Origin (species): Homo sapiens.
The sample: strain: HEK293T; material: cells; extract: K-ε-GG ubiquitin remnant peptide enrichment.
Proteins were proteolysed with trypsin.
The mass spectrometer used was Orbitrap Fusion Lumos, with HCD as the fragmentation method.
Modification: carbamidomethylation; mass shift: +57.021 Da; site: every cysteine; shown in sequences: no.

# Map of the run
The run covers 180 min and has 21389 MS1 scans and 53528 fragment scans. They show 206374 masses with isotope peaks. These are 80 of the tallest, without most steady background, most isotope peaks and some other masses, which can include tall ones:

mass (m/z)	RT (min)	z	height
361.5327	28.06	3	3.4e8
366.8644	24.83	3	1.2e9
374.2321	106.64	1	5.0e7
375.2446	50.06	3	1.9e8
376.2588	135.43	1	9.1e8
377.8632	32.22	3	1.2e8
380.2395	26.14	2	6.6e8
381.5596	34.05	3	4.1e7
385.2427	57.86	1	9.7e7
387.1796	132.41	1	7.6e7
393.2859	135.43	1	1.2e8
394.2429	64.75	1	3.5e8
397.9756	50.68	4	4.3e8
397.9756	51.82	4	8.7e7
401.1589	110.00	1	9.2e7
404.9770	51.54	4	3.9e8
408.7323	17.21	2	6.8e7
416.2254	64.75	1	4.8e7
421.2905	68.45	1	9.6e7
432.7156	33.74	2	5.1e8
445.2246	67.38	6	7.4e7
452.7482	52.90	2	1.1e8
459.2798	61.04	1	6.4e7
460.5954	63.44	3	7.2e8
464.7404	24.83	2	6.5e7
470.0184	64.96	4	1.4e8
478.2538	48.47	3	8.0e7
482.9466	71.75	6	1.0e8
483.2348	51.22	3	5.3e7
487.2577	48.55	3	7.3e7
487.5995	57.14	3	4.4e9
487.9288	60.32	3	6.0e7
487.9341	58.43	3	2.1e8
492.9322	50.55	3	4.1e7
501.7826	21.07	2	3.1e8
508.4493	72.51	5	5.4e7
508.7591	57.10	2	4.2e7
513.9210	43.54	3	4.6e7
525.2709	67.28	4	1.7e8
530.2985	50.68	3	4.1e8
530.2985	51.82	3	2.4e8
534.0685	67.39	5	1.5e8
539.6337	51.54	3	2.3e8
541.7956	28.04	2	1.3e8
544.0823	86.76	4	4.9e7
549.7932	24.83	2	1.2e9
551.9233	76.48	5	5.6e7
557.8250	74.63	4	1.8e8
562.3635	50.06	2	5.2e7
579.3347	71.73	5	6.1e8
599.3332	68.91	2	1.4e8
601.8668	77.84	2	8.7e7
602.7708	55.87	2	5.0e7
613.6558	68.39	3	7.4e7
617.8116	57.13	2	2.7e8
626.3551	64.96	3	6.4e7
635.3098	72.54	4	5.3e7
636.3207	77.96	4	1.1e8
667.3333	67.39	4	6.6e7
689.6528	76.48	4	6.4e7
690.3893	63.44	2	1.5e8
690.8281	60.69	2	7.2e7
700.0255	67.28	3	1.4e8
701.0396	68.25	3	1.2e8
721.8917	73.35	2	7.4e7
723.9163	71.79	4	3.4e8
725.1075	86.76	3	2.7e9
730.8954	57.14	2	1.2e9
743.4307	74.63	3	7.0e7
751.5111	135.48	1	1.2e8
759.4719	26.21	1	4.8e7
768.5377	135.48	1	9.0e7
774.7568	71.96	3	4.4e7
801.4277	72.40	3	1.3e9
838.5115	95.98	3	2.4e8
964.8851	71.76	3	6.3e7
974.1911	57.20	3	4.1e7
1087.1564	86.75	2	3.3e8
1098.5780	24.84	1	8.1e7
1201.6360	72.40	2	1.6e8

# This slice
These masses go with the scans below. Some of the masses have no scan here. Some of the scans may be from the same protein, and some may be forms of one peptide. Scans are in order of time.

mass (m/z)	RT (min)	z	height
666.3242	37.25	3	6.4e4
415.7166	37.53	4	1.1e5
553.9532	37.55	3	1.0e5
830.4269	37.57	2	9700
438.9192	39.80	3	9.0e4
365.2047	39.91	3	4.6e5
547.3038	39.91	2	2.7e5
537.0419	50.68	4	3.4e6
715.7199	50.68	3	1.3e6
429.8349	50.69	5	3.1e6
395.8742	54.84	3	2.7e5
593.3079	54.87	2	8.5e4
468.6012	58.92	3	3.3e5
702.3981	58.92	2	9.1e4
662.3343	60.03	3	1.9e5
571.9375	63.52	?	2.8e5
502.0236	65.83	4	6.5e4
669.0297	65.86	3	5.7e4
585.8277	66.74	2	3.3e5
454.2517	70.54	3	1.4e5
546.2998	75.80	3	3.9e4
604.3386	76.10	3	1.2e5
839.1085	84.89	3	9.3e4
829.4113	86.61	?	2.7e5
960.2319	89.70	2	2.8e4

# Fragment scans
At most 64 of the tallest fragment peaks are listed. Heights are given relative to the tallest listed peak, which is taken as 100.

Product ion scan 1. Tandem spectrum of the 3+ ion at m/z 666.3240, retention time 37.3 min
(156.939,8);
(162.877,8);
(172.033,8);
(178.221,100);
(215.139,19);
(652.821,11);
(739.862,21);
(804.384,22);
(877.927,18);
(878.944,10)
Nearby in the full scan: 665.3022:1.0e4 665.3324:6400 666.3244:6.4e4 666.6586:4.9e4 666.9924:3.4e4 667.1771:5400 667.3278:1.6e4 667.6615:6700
Labelled peaks: {"y(10)++": 652.821, "y(12)++ +SS": 739.862, "y(13)++ +E": 804.384, "y(14)++ +F": 877.927, "a(2)": 215.139}
Possible sequences:
1. ELFESSTNNNKDTK[GG]QK, probability 40%
2. ELFESSTNNNK[GG]DTKQK, probability 35%
3. ELFESSTNNNKDTKQK[GG], probability 15%
Protein: Unconventional myosin-VI (MYO6, Q9UM54)

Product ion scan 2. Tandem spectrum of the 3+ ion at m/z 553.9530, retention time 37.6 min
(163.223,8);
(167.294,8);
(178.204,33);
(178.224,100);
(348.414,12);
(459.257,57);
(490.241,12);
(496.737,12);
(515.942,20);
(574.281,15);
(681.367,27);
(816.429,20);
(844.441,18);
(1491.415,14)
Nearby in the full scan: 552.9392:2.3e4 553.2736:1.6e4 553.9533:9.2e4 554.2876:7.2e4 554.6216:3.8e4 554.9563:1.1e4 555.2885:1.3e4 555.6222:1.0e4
Labelled peaks: {"y(4)": 459.257, "y(5) +D": 574.281, "y(6) +K[GG]": 816.429, "y(7)++ +Y": 490.241, "b(6)": 681.367, "b(7) +Y": 844.441}
Possible sequences:
1. IRPADQYK[GG]DPQSK, probability 90%
Protein: Unconventional myosin-VI (MYO6, Q9UM54)

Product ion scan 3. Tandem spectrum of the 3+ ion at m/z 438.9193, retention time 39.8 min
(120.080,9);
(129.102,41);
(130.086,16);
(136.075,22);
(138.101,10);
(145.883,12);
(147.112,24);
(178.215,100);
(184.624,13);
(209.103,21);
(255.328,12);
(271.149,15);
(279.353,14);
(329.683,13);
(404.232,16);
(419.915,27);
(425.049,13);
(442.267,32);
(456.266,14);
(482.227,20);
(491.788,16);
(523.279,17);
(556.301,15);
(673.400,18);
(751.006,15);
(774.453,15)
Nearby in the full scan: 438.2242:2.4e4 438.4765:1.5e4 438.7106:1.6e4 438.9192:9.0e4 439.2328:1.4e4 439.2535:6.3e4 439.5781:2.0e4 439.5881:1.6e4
Labelled peaks: {"y(1) +K": 147.112, "y(3) +AW": 404.232, "y(4)++ +H": 271.149, "y(7)++ +K[GG]VY": 523.279, "b(5)": 774.453, "b(6)++ +H": 456.266, "b(7)++ +A": 491.788, "y(1)-H2O": 129.102, "y(1)-NH3": 130.086, "Y immonium": 136.075}
Possible sequences:
1. RLK[GG]VYHAWK, probability 99%
Protein: Unconventional myosin-VI (MYO6, Q9UM54)

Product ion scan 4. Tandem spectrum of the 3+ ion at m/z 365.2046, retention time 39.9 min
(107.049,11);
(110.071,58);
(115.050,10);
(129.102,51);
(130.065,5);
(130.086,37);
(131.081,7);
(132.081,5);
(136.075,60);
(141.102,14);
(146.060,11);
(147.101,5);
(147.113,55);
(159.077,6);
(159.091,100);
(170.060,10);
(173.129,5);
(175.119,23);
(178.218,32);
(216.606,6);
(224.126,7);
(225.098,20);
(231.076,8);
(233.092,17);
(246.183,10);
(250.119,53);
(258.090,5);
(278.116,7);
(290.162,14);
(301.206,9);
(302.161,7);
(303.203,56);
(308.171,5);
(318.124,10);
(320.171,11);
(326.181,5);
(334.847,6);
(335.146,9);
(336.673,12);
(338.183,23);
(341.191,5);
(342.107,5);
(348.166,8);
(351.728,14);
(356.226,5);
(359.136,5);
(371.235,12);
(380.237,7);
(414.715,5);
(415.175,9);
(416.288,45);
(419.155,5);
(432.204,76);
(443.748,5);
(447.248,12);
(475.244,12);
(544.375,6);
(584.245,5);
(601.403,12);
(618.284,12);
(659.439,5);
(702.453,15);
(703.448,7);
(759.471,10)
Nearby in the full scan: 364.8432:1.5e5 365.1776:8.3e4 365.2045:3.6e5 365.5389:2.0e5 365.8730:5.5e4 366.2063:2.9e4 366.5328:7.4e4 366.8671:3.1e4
Labelled peaks: {"y(1) +K": 147.113, "y(2) +V": 246.183, "y(3) +G": 303.203, "y(4) +L": 416.288, "y(6) +TK[GG]": 759.471, "y(6)++": 380.237, "b(2) +NY": 278.116, "y(1)-H2O": 129.102, "y(1)-NH3": 130.086, "y(6)-H2O++": 371.235, "b(4)-NH3": 419.155, "a(2)": 250.119, "Y immonium": 136.075}
Possible sequences:
1. NYGTK[GG]LGVK, probability 99%
Protein: ATP-dependent 6-phosphofructokinase, liver type (PFKL, P17858)

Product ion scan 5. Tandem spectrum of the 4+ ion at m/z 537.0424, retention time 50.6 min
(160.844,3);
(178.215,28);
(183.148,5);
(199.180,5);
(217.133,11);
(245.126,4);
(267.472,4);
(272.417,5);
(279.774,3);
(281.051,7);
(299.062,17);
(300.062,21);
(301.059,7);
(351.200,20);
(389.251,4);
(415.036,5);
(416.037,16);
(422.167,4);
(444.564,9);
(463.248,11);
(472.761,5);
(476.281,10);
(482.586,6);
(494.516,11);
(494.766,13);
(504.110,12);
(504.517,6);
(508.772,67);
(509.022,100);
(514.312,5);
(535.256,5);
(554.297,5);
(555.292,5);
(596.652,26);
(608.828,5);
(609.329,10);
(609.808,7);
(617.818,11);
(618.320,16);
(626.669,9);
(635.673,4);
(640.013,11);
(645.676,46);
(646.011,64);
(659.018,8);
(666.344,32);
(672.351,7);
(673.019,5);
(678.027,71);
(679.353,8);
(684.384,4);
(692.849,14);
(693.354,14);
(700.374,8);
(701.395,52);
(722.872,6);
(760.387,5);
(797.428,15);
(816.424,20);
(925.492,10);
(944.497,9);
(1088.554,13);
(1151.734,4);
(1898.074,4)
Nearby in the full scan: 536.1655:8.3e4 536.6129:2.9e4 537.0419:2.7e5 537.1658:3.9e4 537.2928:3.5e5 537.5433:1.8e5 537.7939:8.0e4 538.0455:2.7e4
Labelled peaks: {"y(2) +K[GG]K": 389.251, "y(3) +S": 476.281, "y(5) +PQ": 701.395, "y(5)++": 351.200, "y(6) +D": 816.424, "y(7)++ +K": 472.761, "y(8)++ +Y": 554.297, "y(9)++ +Q": 618.320, "y(14)+++": 596.652, "y(15)+++ +F": 645.676, "y(16)+++ +P": 678.027, "y(16)++++": 508.772, "y(9)-NH3++": 609.808, "a(2)": 183.148, "internal PFIR": 514.312, "internal DQYK": 535.256, "internal PQSK[GG]": 555.292, "y(16)++++ iso1": 509.022, "y(15)+++ iso1": 646.011}
Possible sequences:
1. IPFIRPADQYKDPQSK[GG]K, probability 75%
2. IPFIRPADQYKDPQSKK[GG], probability 20%
Protein: Unconventional myosin-VI (MYO6, Q9UM54)

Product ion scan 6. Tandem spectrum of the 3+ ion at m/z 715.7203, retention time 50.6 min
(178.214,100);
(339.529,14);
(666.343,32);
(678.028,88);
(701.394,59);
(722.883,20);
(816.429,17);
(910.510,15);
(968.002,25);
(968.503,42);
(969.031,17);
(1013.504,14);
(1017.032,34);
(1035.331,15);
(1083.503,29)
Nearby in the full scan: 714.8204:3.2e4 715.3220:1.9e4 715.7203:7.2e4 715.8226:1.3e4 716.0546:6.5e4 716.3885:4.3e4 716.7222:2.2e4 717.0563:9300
Labelled peaks: {"y(5)": 701.394, "y(6) +D": 816.429, "y(15)++": 968.002, "y(16)+++ +P": 678.028, "b(8)": 910.510, "b(12)++": 722.883, "y(15)++ iso1": 968.503}
Possible sequences:
1. IPFIRPADQYKDPQSK[GG]K, probability 85%
Protein: Unconventional myosin-VI (MYO6, Q9UM54)

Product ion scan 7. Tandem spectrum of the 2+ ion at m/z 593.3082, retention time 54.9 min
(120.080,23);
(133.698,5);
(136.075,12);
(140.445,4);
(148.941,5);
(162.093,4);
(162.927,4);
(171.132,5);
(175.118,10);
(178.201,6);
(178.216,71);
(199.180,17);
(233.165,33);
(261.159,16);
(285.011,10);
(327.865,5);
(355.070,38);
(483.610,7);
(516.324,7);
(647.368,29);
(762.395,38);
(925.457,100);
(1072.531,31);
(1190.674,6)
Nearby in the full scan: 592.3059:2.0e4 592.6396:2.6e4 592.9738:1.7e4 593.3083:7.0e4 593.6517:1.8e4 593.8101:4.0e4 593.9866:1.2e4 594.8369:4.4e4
Labelled peaks: {"y(1) +R": 175.118, "y(3) +K[GG]V": 516.324, "y(4) +M": 647.368, "y(5) +D": 762.395, "y(6) +Y": 925.457, "y(7) +F": 1072.531, "b(2) +IF": 261.159, "a(2)": 233.165, "F immonium": 120.080, "Y immonium": 136.075}
Possible sequences:
1. IFYDMK[GG]VR, probability 99%
Protein: Destrin (DSTN, P60981)

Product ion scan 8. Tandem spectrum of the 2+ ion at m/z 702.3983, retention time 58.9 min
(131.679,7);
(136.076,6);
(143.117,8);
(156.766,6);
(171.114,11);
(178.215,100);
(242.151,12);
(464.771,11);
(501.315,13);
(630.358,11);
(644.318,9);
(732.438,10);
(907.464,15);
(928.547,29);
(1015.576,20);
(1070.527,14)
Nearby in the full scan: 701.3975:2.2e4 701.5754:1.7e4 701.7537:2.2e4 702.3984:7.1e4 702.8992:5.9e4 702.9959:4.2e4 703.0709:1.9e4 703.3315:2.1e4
Labelled peaks: {"y(5)": 732.438, "y(7) +PV": 928.547, "y(7)++": 464.771, "y(8) +S": 1015.576, "b(2) +AV": 171.114, "b(3) +A": 242.151, "a(2)": 143.117}
Possible sequences:
1. AVAFSPVTELK[GG]K, probability 85%
Protein: ATP-dependent 6-phosphofructokinase, liver type (PFKL, P17858)

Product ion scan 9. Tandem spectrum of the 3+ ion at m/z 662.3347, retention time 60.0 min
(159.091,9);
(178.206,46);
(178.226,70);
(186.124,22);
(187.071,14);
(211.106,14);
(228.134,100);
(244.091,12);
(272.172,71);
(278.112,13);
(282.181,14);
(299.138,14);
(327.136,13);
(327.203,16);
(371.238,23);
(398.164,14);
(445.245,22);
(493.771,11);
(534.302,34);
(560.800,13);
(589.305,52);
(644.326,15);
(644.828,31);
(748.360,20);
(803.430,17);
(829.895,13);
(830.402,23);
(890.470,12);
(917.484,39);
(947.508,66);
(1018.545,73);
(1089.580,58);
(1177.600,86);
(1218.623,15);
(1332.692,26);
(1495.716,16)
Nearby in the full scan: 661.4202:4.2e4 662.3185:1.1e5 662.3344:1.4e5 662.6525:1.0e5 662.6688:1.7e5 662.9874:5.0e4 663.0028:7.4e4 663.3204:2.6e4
Labelled peaks: {"y(2) +PR": 272.172, "y(3) +V": 371.238, "y(3)++": 186.124, "y(4) +Y": 534.302, "y(6) +NK[GG]": 890.470, "y(7) +G": 947.508, "y(8) +A": 1018.545, "y(9) +A": 1089.580, "y(10) +E": 1218.623, "y(12) +YN": 1495.716, "y(12)++": 748.360, "y(13)++ +Y": 829.895, "b(2) +IN": 228.134, "b(3) +V": 327.203, "b(2)-NH3": 211.106, "internal NE": 244.091, "internal YN": 278.112, "internal YY-CO": 299.138, "internal YY": 327.136, "y(13)++ iso1": 830.402}
Possible sequences:
1. INVYYNEAAGNK[GG]YVPR, probability 99%
Protein: Tubulin beta-2A chain (TUBB2A, Q13885)

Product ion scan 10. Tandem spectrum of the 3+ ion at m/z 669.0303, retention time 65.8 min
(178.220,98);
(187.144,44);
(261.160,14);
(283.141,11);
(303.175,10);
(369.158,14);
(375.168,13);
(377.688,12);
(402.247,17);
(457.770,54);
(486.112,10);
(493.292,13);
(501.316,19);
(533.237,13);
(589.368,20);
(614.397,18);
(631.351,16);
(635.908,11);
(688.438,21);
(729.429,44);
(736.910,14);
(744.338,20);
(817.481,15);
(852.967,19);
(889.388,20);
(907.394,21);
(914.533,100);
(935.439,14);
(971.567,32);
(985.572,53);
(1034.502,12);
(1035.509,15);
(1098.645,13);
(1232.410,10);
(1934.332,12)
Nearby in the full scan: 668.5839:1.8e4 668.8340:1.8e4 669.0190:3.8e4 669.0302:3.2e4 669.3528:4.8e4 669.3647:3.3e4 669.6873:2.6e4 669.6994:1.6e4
Labelled peaks: {"y(2) +QR": 303.175, "y(3) +V": 402.247, "y(4) +V": 501.316, "y(5) +L": 614.397, "y(6) +D": 729.429, "y(7) +K[GG]": 971.567, "y(14)++": 852.967, "b(9)": 935.439, "b(10) +V": 1034.502, "b(3)-H2O": 283.141, "b(8)-H2O++": 377.688, "b(10) iso1": 1035.509}
Possible sequences:
1. N[Deamidated]GKPISSSYVK[GG]DLVVQR, probability 90%
Protein: ATP-dependent 6-phosphofructokinase, liver type (PFKL, P17858)

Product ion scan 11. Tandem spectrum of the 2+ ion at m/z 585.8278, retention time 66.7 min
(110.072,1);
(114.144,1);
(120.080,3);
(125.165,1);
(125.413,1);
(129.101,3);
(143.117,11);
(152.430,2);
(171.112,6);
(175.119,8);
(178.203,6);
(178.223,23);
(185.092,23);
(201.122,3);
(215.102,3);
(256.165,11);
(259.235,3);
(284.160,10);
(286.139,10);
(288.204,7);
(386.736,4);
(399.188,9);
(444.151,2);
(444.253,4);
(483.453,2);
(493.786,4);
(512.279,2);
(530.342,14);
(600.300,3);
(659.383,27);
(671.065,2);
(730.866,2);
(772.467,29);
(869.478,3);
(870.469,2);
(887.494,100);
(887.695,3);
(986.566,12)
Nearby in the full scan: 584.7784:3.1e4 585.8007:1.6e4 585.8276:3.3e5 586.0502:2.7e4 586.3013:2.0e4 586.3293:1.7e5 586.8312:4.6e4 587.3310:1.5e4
Labelled peaks: {"y(1) +R": 175.119, "y(2) +L": 288.204, "y(3) +K[GG]": 530.342, "y(4) +E": 659.383, "y(5) +L": 772.467, "y(5)++": 386.736, "y(6) +D": 887.494, "y(6)++": 444.253, "y(7) +V": 986.566, "y(7)++": 493.786, "b(2) +[Acetyl]-AA": 185.092, "b(3) +V": 284.160, "b(4) +D": 399.188, "y(6)-H2O": 869.478, "y(6)-NH3": 870.469, "a(3)": 256.165, "internal AV-CO": 143.117, "internal AV": 171.112, "internal VD": 215.102, "internal AVD": 286.139, "internal DLEK[GG]": 600.300}
Possible sequences:
1. [Acetyl]-AAVDLEK[GG]LR, probability 99%
Protein: ATP-dependent 6-phosphofructokinase, liver type (PFKL, P17858)

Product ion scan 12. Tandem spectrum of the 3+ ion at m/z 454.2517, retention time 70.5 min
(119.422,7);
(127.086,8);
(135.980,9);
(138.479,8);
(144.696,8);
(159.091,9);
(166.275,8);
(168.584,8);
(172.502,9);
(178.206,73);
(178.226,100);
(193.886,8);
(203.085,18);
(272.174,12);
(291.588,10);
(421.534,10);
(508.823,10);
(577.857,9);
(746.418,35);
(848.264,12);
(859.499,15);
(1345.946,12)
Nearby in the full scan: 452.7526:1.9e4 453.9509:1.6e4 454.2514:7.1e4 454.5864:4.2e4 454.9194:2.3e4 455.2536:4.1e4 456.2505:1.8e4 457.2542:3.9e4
Labelled peaks: {"y(5)": 746.418, "y(6) +L": 859.499, "b(2) +AM": 203.085, "W immonium": 159.091}
Possible sequences:
1. AMLWLSEK[GG]LR, probability 90%
Protein: ATP-dependent 6-phosphofructokinase, liver type (PFKL, P17858)

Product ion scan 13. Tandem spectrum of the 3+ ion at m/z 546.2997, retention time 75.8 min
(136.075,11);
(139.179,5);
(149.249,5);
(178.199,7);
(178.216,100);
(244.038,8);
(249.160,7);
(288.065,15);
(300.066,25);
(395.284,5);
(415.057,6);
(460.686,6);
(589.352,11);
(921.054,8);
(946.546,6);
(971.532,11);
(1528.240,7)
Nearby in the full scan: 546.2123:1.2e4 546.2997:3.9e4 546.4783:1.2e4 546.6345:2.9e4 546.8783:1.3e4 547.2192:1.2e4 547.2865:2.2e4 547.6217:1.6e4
Labelled peaks: {"y(5)": 589.352, "y(9)": 971.532, "a(2)": 249.160, "Y immonium": 136.075}
Possible sequences:
1. LYFK[GG]PIGDPVFAR, probability 60%
Protein: Structural maintenance of chromosomes flexible hinge domain-containing protein 1 (SMCHD1, A6NHR9), if the peptide is right

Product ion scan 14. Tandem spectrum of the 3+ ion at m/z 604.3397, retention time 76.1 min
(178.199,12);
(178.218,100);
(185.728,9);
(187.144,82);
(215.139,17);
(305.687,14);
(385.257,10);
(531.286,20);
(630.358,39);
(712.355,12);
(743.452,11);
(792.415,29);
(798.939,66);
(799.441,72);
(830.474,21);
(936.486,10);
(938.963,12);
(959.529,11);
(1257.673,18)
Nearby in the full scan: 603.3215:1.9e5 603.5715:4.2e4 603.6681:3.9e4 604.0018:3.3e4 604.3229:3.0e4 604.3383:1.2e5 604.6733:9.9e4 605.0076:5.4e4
Labelled peaks: {"y(4)": 531.286, "y(5) +V": 630.358, "y(6) +I": 743.452, "y(7) +S": 830.474, "y(8) +E": 959.529, "y(11) +GQL": 1257.673, "y(13)++ +PK[GG]": 798.939, "b(2) +TL": 215.139, "a(2)": 187.144, "y(13)++ iso1": 799.441}
Possible sequences:
1. TLPK[GG]GQLESIVENIR, probability 99%
Protein: ATP-dependent 6-phosphofructokinase, liver type (PFKL, P17858)

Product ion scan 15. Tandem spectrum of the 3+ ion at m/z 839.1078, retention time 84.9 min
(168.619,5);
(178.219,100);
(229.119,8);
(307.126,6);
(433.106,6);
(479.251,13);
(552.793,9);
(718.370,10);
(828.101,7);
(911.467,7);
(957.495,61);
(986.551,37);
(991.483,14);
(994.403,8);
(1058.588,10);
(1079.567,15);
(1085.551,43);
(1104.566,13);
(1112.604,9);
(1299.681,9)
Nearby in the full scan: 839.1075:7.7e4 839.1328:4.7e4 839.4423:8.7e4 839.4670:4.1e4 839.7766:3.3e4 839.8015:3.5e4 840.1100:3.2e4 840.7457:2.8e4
Labelled peaks: {"y(7)": 718.370, "y(10) +PAA": 957.495, "y(10)++": 479.251, "y(12) +GA": 1085.551, "b(8)": 991.483, "b(9) +I": 1104.566, "b(9)++": 552.793}
Possible sequences:
1. EK[GG]SNFSLAILNVGAPAAGMNAAVR, probability 60%
Protein: ATP-dependent 6-phosphofructokinase, liver type (PFKL, P17858), if the peptide is right

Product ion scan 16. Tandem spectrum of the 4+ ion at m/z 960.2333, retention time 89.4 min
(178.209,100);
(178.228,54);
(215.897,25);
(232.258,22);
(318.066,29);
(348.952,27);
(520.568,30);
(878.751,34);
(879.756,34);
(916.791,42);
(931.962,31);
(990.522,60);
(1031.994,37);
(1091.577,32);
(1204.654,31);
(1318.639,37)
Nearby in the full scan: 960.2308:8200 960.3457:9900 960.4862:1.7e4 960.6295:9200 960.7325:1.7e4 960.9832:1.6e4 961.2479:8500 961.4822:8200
Labelled peaks: none made
Possible sequences: no peptide assigned

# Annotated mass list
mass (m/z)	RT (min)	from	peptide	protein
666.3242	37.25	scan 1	ELFESSTNNNKDTK[GG]QK (site uncertain)	MYO6
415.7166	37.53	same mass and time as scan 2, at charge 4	IRPADQYK[GG]DPQSK	MYO6
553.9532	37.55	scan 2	IRPADQYK[GG]DPQSK	MYO6
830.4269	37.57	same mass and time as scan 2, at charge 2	IRPADQYK[GG]DPQSK	MYO6
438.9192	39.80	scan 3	RLK[GG]VYHAWK	MYO6
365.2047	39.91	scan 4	NYGTK[GG]LGVK	PFKL
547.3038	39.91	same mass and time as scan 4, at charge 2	NYGTK[GG]LGVK	PFKL
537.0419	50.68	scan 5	IPFIRPADQYKDPQSK[GG]K (site uncertain)	MYO6
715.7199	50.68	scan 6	IPFIRPADQYKDPQSK[GG]K	MYO6
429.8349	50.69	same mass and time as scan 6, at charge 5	IPFIRPADQYKDPQSK[GG]K	MYO6
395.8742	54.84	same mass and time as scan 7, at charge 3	IFYDMK[GG]VR	DSTN
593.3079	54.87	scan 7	IFYDMK[GG]VR	DSTN
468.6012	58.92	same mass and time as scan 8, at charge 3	AVAFSPVTELK[GG]K	PFKL
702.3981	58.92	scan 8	AVAFSPVTELK[GG]K	PFKL
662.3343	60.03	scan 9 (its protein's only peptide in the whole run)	INVYYNEAAGNK[GG]YVPR	TUBB2A (rests on one peptide)
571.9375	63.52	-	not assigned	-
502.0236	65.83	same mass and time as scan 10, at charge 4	N[Deamidated]GKPISSSYVK[GG]DLVVQR	PFKL
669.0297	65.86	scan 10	N[Deamidated]GKPISSSYVK[GG]DLVVQR	PFKL
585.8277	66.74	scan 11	[Acetyl]-AAVDLEK[GG]LR	PFKL
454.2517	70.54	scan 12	AMLWLSEK[GG]LR	PFKL
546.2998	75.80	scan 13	LYFK[GG]PIGDPVFAR (uncertain)	SMCHD1, if the peptide is right
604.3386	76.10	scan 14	TLPK[GG]GQLESIVENIR	PFKL
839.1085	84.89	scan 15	EK[GG]SNFSLAILNVGAPAAGMNAAVR (uncertain)	PFKL, if the peptide is right
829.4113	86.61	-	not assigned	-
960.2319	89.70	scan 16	not assigned	-

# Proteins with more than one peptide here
- Scans 1, 2, 3, 5 and 6: 4 peptides of Unconventional myosin-VI (MYO6, Q9UM54). These scans cover residues 619-634, 1117-1125 and 1182-1198 of its 1294 residues.
- Scans 4, 8, 10, 11, 12 and 14: 6 peptides of ATP-dependent 6-phosphofructokinase, liver type (PFKL, P17858). These scans cover residues 2-10, 270-286, 471-485, 673-691 and 716-727 of its 780 residues. Scan 15 may belong here too.